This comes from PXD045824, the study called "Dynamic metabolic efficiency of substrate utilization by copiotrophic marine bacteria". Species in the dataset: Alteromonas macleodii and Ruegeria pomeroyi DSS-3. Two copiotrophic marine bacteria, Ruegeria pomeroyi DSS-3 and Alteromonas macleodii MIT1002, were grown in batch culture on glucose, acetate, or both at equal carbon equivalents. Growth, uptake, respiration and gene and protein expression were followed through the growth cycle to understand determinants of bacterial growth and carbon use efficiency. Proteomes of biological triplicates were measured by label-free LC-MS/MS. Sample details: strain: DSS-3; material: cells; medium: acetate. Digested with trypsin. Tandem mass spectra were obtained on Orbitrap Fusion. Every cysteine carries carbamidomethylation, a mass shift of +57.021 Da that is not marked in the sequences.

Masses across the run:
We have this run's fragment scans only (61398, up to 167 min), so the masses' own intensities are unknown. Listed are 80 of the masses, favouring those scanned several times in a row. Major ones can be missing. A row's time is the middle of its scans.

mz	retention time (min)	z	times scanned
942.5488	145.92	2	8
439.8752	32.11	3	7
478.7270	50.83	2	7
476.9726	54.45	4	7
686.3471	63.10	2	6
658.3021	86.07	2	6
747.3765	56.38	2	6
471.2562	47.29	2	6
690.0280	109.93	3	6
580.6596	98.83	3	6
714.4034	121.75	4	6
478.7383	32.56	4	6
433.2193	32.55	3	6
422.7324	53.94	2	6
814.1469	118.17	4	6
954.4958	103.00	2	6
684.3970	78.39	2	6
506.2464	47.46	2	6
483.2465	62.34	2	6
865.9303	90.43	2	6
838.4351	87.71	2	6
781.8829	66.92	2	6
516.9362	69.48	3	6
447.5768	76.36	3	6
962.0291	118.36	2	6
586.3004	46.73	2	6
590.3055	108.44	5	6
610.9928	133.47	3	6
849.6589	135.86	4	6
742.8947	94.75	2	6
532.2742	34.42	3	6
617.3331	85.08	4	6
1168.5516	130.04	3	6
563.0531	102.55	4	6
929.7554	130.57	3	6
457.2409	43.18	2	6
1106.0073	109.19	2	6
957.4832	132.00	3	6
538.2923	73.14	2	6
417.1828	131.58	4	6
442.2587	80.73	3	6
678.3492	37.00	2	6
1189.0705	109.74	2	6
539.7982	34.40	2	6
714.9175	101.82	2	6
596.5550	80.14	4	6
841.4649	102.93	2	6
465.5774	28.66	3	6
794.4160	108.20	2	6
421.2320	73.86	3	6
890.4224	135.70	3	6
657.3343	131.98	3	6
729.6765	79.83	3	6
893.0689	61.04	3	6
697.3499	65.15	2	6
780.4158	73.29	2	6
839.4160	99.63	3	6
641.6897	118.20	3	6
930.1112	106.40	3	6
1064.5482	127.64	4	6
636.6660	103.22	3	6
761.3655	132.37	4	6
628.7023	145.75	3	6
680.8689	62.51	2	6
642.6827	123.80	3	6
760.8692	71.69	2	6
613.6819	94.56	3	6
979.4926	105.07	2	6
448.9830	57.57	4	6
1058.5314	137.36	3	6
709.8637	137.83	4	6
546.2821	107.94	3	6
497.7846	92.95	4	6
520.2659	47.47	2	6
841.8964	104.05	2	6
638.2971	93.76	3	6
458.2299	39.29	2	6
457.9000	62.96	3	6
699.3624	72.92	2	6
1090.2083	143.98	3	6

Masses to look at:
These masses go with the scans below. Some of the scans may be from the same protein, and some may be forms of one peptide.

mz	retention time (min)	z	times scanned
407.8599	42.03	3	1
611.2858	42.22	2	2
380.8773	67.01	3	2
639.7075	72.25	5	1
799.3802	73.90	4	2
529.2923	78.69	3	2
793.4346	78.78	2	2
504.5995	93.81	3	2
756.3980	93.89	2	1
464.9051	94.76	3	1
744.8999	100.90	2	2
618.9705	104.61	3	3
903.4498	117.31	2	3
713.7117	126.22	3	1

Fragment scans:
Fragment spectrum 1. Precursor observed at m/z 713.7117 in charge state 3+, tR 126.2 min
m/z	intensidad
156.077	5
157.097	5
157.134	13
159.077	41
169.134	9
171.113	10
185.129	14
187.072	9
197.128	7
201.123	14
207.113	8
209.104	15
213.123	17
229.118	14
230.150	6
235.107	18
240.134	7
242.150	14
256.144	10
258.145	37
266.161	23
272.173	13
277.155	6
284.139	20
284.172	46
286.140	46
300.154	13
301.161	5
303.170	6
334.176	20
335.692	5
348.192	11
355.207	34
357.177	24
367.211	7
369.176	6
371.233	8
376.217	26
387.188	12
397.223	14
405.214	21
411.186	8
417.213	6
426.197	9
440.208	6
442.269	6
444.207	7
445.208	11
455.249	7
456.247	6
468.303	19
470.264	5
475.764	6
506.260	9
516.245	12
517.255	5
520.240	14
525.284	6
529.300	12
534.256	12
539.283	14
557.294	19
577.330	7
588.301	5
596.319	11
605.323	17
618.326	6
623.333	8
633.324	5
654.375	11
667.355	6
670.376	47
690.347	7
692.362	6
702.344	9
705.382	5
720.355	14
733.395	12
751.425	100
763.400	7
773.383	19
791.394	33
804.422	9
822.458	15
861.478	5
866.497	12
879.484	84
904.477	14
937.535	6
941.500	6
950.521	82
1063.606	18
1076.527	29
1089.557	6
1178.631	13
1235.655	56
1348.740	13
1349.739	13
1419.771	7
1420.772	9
Ranked matches:
1. TGVEGLYAIGDIAGAPWLAHK	99%
Fragment annotation: 157.097: int(GV); 157.134: int(AI-28); 159.077: b2; 185.129: int(AI); 187.072: int(EG); 201.123: int(VE-28); 207.113: int(YA-28); 209.104: int(AH); 229.118: int(VE); 230.150: a3; 235.107: int(YA); 240.134: b3-18; 256.144: int(PW-28); 258.145: b3; 266.161: y2-18; 277.155: int(LY); 284.139: int(PW); 284.172: y2; 286.140: int(GVE); 300.154: int(EGL); 334.176: int(GLY); 348.192: int(LYA); 355.207: y3; 357.177: int(AIGD); 369.176: b4-18; 376.217: y6^2; 387.188: b4; 397.223: int(PWL); 405.214: int(GLYA); 426.197: b5-18; 444.207: b5; 475.764: y9^2; 529.300: a6; 539.283: b6-18; 557.294: b6; 605.323: int(PWLAH); 618.326: y12^2; 654.375: y5; 692.362: a7; 702.344: b7-18; 720.355: b7; 751.425: y6; 763.400: a8; 773.383: b8-18; 791.394: b8; 822.458: y7; 879.484: y8; 904.477: b9; 941.500: y18^2; 950.521: y9; 1063.606: y10; 1076.527: b11; 1178.631: y11; 1235.655: y12; 1348.740: y13; 1349.739: y13 13C; 1419.771: y14; 1420.772: y14 13C
Probable second peptide in the scan: VAALLSGDVDFIAPVPPTDLK (3+), giving 171.113: b2; 242.150: b3; 670.376: y6; 866.497: y8; 937.535: y9

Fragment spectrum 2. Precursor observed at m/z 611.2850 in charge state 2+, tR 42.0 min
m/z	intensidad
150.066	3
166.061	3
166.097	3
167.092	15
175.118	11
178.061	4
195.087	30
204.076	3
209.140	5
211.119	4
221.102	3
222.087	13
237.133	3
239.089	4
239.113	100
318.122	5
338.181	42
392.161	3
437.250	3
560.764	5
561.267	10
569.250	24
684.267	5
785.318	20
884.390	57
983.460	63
Ranked matches:
1. THVVTDAYCR	99%
Fragment annotation: 175.118: y1; 209.140: int(HV-28); 211.119: a2; 221.102: b2-18; 237.133: int(HV); 239.113: b2; 318.122: y2-17; 338.181: b3; 437.250: b4; 560.764: y9^2; 569.250: y4; 785.318: y6; 884.390: y7; 983.460: y8

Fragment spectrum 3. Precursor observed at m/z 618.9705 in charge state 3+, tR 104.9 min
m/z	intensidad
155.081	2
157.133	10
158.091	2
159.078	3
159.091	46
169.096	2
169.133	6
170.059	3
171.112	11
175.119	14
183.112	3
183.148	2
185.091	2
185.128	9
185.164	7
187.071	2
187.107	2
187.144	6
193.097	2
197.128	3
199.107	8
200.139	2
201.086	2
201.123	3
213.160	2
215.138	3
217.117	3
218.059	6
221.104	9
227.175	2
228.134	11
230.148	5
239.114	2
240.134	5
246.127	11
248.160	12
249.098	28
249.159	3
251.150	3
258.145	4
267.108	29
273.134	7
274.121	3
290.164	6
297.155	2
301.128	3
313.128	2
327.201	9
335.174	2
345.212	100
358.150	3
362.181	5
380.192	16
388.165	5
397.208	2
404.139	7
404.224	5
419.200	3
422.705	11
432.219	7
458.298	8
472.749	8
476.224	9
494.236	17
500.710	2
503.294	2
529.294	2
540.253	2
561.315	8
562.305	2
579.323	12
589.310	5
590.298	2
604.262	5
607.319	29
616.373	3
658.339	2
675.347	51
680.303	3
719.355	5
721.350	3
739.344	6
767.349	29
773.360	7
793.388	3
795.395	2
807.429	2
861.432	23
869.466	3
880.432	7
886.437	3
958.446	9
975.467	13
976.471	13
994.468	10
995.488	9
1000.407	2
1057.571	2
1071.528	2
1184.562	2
Ranked matches:
1. EHLGGICLNWGCIPTK	99%
Fragment annotation: 159.091: Imm-W; 171.112: int(LG); 199.107: int(PT); 200.139: int(LN-28); 218.059: int(GC); 228.134: int(LN); 230.148: y2-18; 239.114: a2; 246.127: int(IC-28); 248.160: y2; 249.098: b2-18; 251.150: int(HL); 267.108: b2; 273.134: int(NW-28); 274.121: int(IC); 301.128: int(NW); 327.201: y3-18; 345.212: y3; 358.150: int(NWG); 362.181: b3-18; 380.192: b3; 388.165: int(CLN); 404.139: int(WGC); 419.200: b4-18; 422.705: y7-17^2; 458.298: y4; 476.224: b5-18; 494.236: b5; 579.323: a6; 589.310: b6-18; 607.319: b6; 675.347: y6; 767.349: b7; 861.432: y7; 880.432: b8; 958.446: y8-17; 975.467: y8; 976.471: b9-18; 994.468: b9; 1071.528: y9-17

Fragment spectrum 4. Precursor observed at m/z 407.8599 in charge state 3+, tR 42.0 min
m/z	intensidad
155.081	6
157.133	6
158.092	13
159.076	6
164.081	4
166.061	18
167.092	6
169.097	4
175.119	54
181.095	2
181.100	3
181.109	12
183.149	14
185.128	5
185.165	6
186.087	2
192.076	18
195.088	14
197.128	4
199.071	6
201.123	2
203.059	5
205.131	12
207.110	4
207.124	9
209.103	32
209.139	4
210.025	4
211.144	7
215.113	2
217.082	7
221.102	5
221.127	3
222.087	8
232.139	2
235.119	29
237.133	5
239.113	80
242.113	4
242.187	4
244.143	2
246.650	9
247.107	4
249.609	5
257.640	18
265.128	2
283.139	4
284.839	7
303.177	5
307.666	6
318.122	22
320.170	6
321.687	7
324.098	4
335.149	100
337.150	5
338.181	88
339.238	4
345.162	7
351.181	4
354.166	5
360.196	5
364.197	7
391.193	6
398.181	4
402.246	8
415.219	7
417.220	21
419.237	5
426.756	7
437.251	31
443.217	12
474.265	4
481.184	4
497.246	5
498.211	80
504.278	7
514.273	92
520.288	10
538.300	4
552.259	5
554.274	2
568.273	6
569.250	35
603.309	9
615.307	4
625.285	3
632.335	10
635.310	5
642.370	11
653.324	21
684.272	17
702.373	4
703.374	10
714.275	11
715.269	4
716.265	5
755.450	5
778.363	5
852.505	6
Same neutral mass as scan 2, in a different charge state and at about the same time. Shared peaks include that scan's b2, b3, b4, y1 and y4.
Ranked matches:
1. THVVTDAYCR	99%
Fragment annotation: 158.092: y1-17; 175.119: y1; 199.071: int(TD-18); 201.123: int(VT); 209.139: int(HV-28); 217.082: int(TD); 221.102: b2-18; 237.133: int(HV); 239.113: b2; 249.609: y3^2; 318.122: y2-17; 320.170: b3-18; 324.098: int(YC); 335.149: y2; 338.181: b3; 415.219: int(VVTD); 419.237: b4-18; 437.251: b4; 481.184: y3-17; 498.211: y3; 520.288: b5-18; 538.300: b5; 569.250: y4; 635.310: b6-18; 653.324: b6; 684.272: y5
Probable second peptide in the scan: AHPHYTAPLKPGQGR (4+), giving 209.103: b2; 232.139: y2; 360.196: y3; 417.220: y4; 443.217: b4; 514.273: y5; 642.370: y6; 755.450: y7; 778.363: b7; 852.505: y8

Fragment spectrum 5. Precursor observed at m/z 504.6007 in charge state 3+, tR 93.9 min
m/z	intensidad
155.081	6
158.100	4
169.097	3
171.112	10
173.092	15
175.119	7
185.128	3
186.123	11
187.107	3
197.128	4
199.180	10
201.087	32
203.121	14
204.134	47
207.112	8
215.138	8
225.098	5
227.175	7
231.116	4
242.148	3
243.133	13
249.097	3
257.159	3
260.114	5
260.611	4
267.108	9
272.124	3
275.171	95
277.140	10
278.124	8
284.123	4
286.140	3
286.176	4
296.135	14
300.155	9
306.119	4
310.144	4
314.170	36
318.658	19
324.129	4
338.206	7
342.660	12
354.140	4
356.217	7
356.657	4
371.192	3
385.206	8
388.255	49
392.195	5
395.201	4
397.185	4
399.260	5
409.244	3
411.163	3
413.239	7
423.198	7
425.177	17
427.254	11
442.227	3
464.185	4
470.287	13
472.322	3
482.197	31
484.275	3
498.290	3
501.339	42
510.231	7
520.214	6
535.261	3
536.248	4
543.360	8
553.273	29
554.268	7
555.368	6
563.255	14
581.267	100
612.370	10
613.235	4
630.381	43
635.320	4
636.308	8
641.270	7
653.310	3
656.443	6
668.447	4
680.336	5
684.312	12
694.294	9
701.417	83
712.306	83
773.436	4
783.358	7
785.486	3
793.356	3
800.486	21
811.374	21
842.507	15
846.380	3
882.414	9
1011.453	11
Ranked matches:
1. ASHEGVMVAELIAGK	99%
Fragment annotation: 171.112: int(VA); 173.092: int(AE-28); 185.128: int(IA); 186.123: y2-18; 187.107: y2-17; 199.180: int(LI-28); 201.087: int(AE); 203.121: int(VM-28); 204.134: y2; 215.138: int(EL-28); 225.098: int(SH); 227.175: int(LI); 231.116: int(VM); 242.148: int(IAG); 243.133: int(EL); 249.097: int(HE-18); 257.159: y3-18; 267.108: int(HE); 275.171: y3; 278.124: b3-18; 286.140: int(EGV); 296.135: b3; 300.155: int(VAE); 306.119: int(HEG-18); 314.170: int(AEL); 324.129: int(HEG); 338.206: int(ELI-18); 354.140: int(SHE); 356.217: int(ELI); 356.657: b7^2; 388.255: y4; 397.185: b8-18^2; 411.163: int(SHEG); 413.239: int(VAEL); 423.198: int(HEGV); 425.177: b4; 427.254: int(AELI); 464.185: b5-18; 482.197: b5; 501.339: y5; 553.273: a6; 563.255: b6-18; 581.267: b6; 612.370: y6-18; 630.381: y6; 684.312: a7; 694.294: b7-18; 701.417: y7; 712.306: b7; 800.486: y8; 811.374: b8; 882.414: b9; 1011.453: b10

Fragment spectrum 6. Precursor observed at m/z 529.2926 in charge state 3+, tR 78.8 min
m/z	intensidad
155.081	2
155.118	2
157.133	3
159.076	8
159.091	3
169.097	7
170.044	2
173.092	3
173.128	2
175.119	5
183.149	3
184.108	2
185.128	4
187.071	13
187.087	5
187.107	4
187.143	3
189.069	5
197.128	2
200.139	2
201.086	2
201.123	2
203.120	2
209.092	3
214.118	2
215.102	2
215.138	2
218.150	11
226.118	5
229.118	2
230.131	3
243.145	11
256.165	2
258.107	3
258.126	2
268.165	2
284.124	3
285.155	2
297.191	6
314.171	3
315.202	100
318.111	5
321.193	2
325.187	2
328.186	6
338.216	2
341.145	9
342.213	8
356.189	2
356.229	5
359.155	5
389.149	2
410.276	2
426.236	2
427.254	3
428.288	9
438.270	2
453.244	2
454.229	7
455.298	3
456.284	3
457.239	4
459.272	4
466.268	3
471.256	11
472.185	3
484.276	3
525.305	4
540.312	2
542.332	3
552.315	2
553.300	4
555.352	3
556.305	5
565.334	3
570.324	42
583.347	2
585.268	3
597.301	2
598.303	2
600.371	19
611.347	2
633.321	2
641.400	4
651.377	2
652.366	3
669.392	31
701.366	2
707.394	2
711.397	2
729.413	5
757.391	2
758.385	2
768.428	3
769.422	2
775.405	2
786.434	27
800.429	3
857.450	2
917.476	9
Ranked matches:
1. NKIDVVMGEATIPAK	99%
Fragment annotation: 155.081: int(AT-18); 159.076: int(GE-28); 169.097: int(PA); 173.092: int(AT); 187.071: int(GE); 187.107: int(DV-28); 187.143: int(TI-28); 189.069: int(MG); 197.128: int(TI-18); 200.139: y2-18; 201.086: int(EA); 201.123: y2-17; 215.102: int(DV); 215.138: int(TI); 218.150: y2; 226.118: b2-17; 229.118: int(ID); 243.145: b2; 256.165: y5-18^2; 258.107: int(GEA); 297.191: y3-18; 314.171: int(DVV); 315.202: y3; 318.111: int(MGE); 328.186: int(IDV); 338.216: b3-18; 356.229: b3; 359.155: int(GEAT); 389.149: int(MGEA); 410.276: y4-18; 427.254: int(IDVV); 428.288: y4; 453.244: b4-18; 454.229: b4-17; 456.284: int(KIDV); 471.256: b4; 542.332: a5; 552.315: b5-18; 553.300: b5-17; 570.324: b5; 583.347: y6-17; 600.371: y6; 641.400: a6; 651.377: b6-18; 652.366: b6-17; 669.392: b6; 711.397: y7-18; 729.413: y7; 768.428: y8-18; 786.434: y8; 800.429: b7; 857.450: b8; 917.476: y9

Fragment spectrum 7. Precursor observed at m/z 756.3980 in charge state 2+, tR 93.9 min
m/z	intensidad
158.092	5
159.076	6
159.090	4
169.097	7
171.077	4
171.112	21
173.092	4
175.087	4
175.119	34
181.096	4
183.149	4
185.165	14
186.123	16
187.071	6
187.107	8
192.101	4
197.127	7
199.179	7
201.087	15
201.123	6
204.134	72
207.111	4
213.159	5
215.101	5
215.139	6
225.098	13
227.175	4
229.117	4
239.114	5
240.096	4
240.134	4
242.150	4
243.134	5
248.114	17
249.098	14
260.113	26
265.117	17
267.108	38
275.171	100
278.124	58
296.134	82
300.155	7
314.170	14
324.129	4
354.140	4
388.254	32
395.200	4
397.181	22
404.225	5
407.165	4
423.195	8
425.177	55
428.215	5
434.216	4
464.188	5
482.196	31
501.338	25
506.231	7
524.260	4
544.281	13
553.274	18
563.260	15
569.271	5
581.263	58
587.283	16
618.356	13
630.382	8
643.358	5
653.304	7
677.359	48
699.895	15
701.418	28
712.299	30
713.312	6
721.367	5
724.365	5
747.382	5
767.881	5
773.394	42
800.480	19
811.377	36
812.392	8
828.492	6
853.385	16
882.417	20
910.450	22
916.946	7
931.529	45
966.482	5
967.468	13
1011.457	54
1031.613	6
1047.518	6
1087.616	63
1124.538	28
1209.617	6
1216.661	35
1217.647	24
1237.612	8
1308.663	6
The same neutral mass as scan 5, in a different charge state and at about the same time. Shared peaks include that scan's b10, y2, y3, y4, y5, y6, y7 and y8.
Ranked matches:
1. ASHEGVMVAELIAGK	99%
Fragment annotation: 159.076: b2; 171.112: int(VA); 173.092: int(AE-28); 186.123: y2-18; 187.071: int(EG); 187.107: y2-17; 199.179: int(LI-28); 201.087: int(AE); 204.134: y2; 215.139: int(EL-28); 225.098: int(SH); 227.175: int(LI); 239.114: int(HE-28); 242.150: int(IAG); 243.134: int(EL); 249.098: int(HE-18); 267.108: int(HE); 275.171: y3; 278.124: b3-18; 296.134: b3; 300.155: int(VAE); 314.170: int(AEL); 324.129: int(HEG); 354.140: int(SHE); 388.254: y4; 397.181: b8-18^2; 407.165: b4-18; 423.195: int(HEGV); 425.177: b4; 464.188: b5-18; 482.196: b5; 501.338: y5; 506.231: b10^2; 553.274: a6; 563.260: b6-18; 581.263: b6; 630.382: y6; 677.359: y13^2; 701.418: y7; 712.299: b7; 747.382: precursor-18^2; 800.480: y8; 811.377: b8; 882.417: b9; 931.529: y9; 1011.457: b10; 1087.616: y11; 1124.538: b11; 1216.661: y12; 1237.612: b12; 1308.663: b13

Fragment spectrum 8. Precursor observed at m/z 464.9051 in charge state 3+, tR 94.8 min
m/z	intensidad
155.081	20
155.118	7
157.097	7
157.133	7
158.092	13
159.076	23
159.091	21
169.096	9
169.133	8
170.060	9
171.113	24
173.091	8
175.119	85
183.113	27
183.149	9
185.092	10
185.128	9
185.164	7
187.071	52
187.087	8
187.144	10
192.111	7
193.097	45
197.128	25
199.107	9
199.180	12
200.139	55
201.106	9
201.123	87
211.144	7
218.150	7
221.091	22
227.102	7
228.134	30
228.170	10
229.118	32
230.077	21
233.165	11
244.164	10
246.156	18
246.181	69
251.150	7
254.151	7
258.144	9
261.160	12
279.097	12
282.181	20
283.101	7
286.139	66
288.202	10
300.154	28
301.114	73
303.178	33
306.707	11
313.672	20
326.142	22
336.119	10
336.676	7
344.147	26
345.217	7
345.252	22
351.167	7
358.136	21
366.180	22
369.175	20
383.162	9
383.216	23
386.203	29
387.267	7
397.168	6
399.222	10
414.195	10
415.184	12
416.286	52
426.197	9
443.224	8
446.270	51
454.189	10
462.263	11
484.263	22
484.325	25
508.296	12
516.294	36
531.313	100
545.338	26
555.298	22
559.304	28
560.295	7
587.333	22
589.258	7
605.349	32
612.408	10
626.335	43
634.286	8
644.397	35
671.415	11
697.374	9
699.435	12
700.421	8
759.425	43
Ranked matches:
1. ADNIGYDLDAVVK	99%
Fragment annotation: 159.076: a2; 187.071: b2; 228.170: y2-18; 246.181: y2; 283.101: b3-18; 286.139: int(DAV); 300.154: int(LDA); 301.114: b3; 336.119: int(GYD); 344.147: int(DLD); 345.252: y3; 386.203: a4; 397.168: b4-17; 399.222: int(LDAV); 414.195: b4; 415.184: int(DLDA); 416.286: y4; 454.189: b5-17; 531.313: y5; 634.286: b6; 644.397: y6; 759.425: y7

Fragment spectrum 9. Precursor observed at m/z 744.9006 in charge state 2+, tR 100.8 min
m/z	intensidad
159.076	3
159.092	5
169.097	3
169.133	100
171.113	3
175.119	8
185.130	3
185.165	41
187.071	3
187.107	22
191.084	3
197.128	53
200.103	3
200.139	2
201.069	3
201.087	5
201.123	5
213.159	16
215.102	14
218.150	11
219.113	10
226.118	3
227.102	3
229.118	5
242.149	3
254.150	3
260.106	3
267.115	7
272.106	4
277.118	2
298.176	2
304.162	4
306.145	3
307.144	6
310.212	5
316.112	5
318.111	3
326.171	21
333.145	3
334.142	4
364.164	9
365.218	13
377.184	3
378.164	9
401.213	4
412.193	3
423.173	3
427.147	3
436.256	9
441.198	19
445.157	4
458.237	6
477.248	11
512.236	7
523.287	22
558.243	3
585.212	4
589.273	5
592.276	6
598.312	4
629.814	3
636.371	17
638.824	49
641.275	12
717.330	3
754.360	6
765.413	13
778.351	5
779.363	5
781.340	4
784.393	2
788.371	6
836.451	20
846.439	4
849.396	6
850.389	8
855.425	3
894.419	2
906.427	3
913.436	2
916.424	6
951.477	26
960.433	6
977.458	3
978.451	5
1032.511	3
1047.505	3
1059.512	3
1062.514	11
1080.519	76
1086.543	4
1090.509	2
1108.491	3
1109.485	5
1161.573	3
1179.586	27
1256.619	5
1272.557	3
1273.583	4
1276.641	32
Ranked matches:
1. VLPVEDAEISAFAK	99%
Fragment annotation: 159.076: int(SA); 169.133: int(PV-28); 185.165: a2; 187.071: int(DA); 197.128: int(PV); 200.139: y2-18; 201.087: int(AE); 201.123: y2-17; 213.159: b2; 218.150: y2; 219.113: int(AF); 229.118: int(VE); 306.145: int(SAF); 310.212: b3; 316.112: int(EDA); 326.171: int(PVE); 365.218: y3; 377.184: int(SAFA); 436.256: y4; 441.198: int(PVED); 445.157: int(EDAE); 512.236: int(PVEDA); 523.287: y5; 629.814: y12-18^2; 636.371: y6; 638.824: y12^2; 641.275: int(PVEDAE); 765.413: y7; 836.451: y8; 951.477: y9; 1062.514: y10-18; 1080.519: y10; 1161.573: y11-18; 1179.586: y11; 1276.641: y12
Probable second peptide in the scan: DVYMQAWDLGCK (2+), giving 215.102: b2; 307.144: y2; 364.164: y3; 378.164: b3; 477.248: y4; 592.276: y5; 778.351: y6; 849.396: y7; 1108.491: y9

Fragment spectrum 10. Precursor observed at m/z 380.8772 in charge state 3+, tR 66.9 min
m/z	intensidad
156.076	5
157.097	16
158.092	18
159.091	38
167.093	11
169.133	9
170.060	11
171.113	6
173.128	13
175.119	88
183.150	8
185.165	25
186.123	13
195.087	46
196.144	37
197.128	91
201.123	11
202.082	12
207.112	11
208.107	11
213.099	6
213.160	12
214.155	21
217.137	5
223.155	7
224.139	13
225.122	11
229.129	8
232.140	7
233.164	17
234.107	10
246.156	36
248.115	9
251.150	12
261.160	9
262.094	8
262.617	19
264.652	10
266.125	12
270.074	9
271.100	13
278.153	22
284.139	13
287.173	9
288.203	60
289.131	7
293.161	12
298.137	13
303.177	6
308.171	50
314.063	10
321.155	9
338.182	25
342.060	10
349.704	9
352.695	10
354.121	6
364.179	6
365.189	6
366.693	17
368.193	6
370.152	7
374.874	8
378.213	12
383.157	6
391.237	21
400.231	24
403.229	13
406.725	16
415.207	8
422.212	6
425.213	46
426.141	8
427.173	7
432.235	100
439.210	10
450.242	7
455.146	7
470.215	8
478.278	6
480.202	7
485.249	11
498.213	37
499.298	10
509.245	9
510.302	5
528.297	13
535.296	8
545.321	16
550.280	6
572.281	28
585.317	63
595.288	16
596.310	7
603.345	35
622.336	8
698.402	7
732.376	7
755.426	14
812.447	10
Ranked matches:
1. QLSGGIGHLMK	99%
Fragment annotation: 202.082: int(SGG); 214.155: a2; 224.139: b2-18; 225.122: b2-17; 264.652: y4^2; 278.153: y2; 293.161: y5^2; 308.171: int(IGH); 349.704: y6^2; 365.189: int(GIGH); 366.693: b8-18^2; 368.193: b4-18; 374.874: precursor-18^3; 378.213: y7^2; 391.237: y3; 406.725: y8^2; 425.213: b5-18; 432.235: b9^2; 439.210: int(GHLM); 450.242: y9^2; 528.297: y4; 585.317: y5; 596.310: b7-17; 698.402: y6; 732.376: b8-18; 755.426: y7; 812.447: y8

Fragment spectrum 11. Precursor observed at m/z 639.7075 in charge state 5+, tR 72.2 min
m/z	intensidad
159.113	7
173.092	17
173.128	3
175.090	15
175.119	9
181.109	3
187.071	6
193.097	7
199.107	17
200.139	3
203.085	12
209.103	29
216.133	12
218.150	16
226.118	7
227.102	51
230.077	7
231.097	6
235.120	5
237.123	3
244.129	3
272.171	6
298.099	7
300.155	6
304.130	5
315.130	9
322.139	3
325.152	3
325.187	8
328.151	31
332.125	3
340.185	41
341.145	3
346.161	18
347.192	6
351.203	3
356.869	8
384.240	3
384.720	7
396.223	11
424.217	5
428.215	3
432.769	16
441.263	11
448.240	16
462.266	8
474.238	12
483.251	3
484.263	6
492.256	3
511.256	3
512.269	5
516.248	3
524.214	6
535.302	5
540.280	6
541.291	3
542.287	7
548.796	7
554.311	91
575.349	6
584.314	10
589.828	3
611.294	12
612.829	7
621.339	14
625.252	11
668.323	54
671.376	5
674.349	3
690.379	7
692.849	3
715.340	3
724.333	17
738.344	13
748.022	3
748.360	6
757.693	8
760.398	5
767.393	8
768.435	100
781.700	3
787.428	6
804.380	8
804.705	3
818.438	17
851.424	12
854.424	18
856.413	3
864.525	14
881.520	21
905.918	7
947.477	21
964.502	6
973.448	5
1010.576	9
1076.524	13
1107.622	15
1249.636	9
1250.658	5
Ranked matches:
1. HAHPVKPESIAGCTYCHPQVASVGYTEAK	99%
Fragment annotation: 181.109: a2; 200.139: y2-18; 209.103: b2; 218.150: y2; 226.118: int(SVG-18); 244.129: int(SVG); 304.130: int(GYT-18); 322.139: int(GYT); 325.187: int(PQV); 328.151: b3-18; 346.161: b3; 347.192: y3; 396.223: int(PQVA); 448.240: y4; 483.251: b9-18^2; 492.256: b9^2; 516.248: y14^3; 540.280: b10-17^2; 542.287: b5; 548.796: b10^2; 584.314: b11^2; 612.829: b12^2; 668.323: y6; 692.849: b13^2; 724.333: b19^3; 767.393: y7; 854.424: y8; 905.918: y16^2; 973.448: b17^2; 1249.636: y12

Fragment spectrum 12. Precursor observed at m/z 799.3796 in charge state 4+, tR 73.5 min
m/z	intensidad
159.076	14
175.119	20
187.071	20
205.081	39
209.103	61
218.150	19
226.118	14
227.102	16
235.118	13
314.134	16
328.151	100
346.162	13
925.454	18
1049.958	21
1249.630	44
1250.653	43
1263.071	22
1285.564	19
Same neutral mass as scan 11, in a different charge state. The peaks in common include that scan's b2, b3, y2 and y12.
Ranked matches:
1. HAHPVKPESIAGCTYCHPQVASVGYTEAK	90%
Fragment annotation: 159.076: int(AS); 209.103: b2; 218.150: y2; 226.118: int(PQ); 227.102: int(PE); 235.118: int(HP); 314.134: int(PES); 328.151: b3-18; 346.162: b3; 925.454: y9; 1049.958: y19^2; 1249.630: y12; 1263.071: y23^2

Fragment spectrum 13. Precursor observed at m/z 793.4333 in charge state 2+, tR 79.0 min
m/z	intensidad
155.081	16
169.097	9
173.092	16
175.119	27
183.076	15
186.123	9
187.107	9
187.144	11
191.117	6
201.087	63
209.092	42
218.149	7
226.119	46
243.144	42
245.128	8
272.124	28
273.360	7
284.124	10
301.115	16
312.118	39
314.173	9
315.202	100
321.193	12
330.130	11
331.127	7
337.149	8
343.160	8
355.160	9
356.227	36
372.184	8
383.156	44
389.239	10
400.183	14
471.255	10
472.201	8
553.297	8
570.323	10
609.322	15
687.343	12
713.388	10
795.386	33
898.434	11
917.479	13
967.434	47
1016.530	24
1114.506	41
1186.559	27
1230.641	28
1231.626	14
Same neutral mass as scan 6, at another charge and at about the same time. Recurring here: that scan's b2, b3, b4, b5, y2, y3 and y9.
Ranked matches:
1. NKIDVVMGEATIPAK	99%
Fragment annotation: 218.149: y2; 226.119: b2-17; 243.144: b2; 314.173: int(DVV); 315.202: y3; 356.227: b3; 471.255: b4; 553.297: b5-17; 570.323: b5; 917.479: y9; 1230.641: y12

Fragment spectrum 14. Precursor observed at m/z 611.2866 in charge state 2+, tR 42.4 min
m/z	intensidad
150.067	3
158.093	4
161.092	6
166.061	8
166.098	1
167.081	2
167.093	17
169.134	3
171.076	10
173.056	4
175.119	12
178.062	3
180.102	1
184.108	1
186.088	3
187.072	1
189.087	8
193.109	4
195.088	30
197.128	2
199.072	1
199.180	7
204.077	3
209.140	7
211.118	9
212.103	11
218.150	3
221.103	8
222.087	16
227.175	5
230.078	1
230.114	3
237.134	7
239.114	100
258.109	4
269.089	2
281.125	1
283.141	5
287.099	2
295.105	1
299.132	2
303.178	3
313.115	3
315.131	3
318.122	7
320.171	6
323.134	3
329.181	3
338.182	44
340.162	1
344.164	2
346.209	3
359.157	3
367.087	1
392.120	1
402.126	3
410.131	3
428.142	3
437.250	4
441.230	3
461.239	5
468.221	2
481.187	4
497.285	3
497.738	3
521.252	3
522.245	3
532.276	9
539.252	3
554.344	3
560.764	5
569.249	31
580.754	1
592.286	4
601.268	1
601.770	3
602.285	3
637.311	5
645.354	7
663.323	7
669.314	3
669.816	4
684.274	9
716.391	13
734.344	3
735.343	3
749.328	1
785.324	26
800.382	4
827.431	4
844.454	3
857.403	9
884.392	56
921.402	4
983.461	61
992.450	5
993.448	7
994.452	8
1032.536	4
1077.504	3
Same neutral mass as scan 4, in a different charge state and at about the same time. Shared peaks include that scan's b2, b3, b4, y1, y4 and y5.
Ranked matches:
1. THVVTDAYCR	99%
Fragment annotation: 158.093: y1-17; 175.119: y1; 187.072: int(DA); 209.140: int(HV-28); 211.118: a2; 221.103: b2-18; 237.134: int(HV); 239.114: b2; 318.122: y2-17; 320.171: b3-18; 338.182: b3; 437.250: b4; 481.187: y3-17; 560.764: y9^2; 569.249: y4; 602.285: precursor-18^2; 684.274: y5; 785.324: y6; 884.392: y7; 983.461: y8

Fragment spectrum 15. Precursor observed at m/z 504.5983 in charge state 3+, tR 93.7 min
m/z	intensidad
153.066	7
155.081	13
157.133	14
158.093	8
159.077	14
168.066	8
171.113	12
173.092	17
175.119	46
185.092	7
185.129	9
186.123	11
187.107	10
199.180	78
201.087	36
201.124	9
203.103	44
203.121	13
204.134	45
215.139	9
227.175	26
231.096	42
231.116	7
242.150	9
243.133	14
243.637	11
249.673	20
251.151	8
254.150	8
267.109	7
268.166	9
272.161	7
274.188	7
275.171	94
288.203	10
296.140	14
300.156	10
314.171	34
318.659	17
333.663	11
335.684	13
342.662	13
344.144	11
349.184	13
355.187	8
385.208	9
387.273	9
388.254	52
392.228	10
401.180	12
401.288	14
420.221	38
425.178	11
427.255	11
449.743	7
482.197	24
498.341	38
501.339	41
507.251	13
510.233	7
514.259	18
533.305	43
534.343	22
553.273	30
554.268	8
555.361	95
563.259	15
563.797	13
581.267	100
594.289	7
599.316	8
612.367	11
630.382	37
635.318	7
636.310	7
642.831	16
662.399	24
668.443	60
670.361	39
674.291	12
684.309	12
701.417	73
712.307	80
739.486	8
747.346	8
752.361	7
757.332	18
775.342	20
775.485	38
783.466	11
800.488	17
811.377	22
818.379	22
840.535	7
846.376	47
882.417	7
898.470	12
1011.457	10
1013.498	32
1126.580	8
Same precursor as scan 5 and at about the same time. Shared peaks include that scan's b10, y2, y3, y4, y5, y6, y7 and y8.
Ranked matches:
1. ASHEGVMVAELIAGK	99%
Fragment annotation: 159.077: b2; 186.123: y2-18; 187.107: y2-17; 204.134: y2; 242.150: int(IAG); 275.171: y3; 300.156: int(VAE); 314.171: int(AEL); 388.254: y4; 425.178: b4; 427.255: int(AELI); 482.197: b5; 501.339: y5; 553.273: a6; 563.259: b6-18; 581.267: b6; 612.367: y6-18; 630.382: y6; 684.309: a7; 701.417: y7; 712.307: b7; 783.466: y8-17; 800.488: y8; 811.377: b8; 882.417: b9; 1011.457: b10
Probable second peptide in the scan: DREICTAIGPLLR (3+), giving 175.119: y1; 288.203: y2; 401.180: b3; 401.288: y3; 498.341: y4; 514.259: b4; 555.361: y5; 668.443: y6; 674.291: b5; 739.486: y7; 775.342: b6; 840.535: y8; 846.376: b7

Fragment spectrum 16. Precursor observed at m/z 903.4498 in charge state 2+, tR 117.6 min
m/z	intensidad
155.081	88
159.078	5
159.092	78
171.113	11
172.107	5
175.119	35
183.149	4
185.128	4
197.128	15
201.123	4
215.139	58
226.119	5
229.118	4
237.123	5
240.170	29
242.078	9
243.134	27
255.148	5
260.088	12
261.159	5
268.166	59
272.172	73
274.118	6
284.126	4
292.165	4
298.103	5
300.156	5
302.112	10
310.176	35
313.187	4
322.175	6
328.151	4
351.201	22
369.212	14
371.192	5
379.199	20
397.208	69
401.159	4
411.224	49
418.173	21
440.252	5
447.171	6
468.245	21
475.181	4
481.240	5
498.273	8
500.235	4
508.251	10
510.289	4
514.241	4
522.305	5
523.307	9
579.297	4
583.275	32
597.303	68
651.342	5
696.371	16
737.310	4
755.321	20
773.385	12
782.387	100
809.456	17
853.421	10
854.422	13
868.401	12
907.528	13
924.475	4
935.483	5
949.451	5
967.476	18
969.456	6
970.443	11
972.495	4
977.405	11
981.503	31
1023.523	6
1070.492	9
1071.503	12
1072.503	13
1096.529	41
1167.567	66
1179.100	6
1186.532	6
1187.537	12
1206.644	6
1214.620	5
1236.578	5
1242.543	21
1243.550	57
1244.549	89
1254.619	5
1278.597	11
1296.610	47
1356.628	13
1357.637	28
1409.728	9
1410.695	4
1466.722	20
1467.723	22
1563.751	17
Ranked matches:
1. ELPGLEADGDLVWTYK	99%
Fragment annotation: 155.081: int(PG); 159.092: Imm-W; 171.113: int(GL); 201.123: int(DL-28); 215.139: a2; 229.118: int(DL); 243.134: b2; 268.166: int(LPG); 292.165: y2-18; 300.156: int(GLE); 310.176: y2; 322.175: b3-18; 369.212: a4; 371.192: int(GLEA); 379.199: b4-18; 397.208: b4; 411.224: y3; 468.245: int(PGLEA); 510.289: b5; 579.297: y4-18; 583.275: int(PGLEAD); 597.303: y4; 696.371: y5; 773.385: y14-18^2; 782.387: y14^2; 809.456: y6; 924.475: y7; 981.503: y8; 1096.529: y9; 1167.567: y10; 1278.597: y11-18; 1296.610: y11; 1466.722: y13; 1467.723: y13 13C

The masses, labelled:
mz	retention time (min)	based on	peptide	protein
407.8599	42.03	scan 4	THVVTDAYCR	Dihydrolipoyl dehydrogenase (Q5LRA7)
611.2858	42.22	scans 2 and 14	THVVTDAYCR	Dihydrolipoyl dehydrogenase (Q5LRA7)
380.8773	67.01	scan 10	QLSGGIGHLMK	Dihydrolipoyl dehydrogenase (Q5LRA7)
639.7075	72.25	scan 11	HAHPVKPESIAGCTYCHPQVASVGYTEAK	Dihydrolipoyl dehydrogenase (Q5LRA7)
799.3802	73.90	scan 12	HAHPVKPESIAGCTYCHPQVASVGYTEAK	Dihydrolipoyl dehydrogenase (Q5LRA7)
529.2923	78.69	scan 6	NKIDVVMGEATIPAK	Dihydrolipoyl dehydrogenase (Q5LRA7)
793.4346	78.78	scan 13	NKIDVVMGEATIPAK	Dihydrolipoyl dehydrogenase (Q5LRA7)
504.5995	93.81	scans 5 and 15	ASHEGVMVAELIAGK	Dihydrolipoyl dehydrogenase (Q5LRA7)
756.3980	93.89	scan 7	ASHEGVMVAELIAGK	Dihydrolipoyl dehydrogenase (Q5LRA7)
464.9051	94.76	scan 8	ADNIGYDLDAVVK	Dihydrolipoyl dehydrogenase (Q5LRA7)
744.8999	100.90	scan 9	VLPVEDAEISAFAK	Dihydrolipoyl dehydrogenase (Q5LRA7)
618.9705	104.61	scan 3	EHLGGICLNWGCIPTK	Dihydrolipoyl dehydrogenase (Q5LRA7)
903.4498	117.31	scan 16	ELPGLEADGDLVWTYK	Dihydrolipoyl dehydrogenase (Q5LRA7)
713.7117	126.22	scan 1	TGVEGLYAIGDIAGAPWLAHK	Dihydrolipoyl dehydrogenase (Q5LRA7)

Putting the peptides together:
- Scans 1, 2, 3, 4, 5, 6, 7, 8, 9, 10, 11, 12, 13, 14, 15 and 16: 10 peptides of Dihydrolipoyl dehydrogenase (SPO2222, Q5LRA7). These scans cover residues 37-52, 74-86, 94-104, 106-120, 149-164, 208-221 and 290-364 of its 464 residues.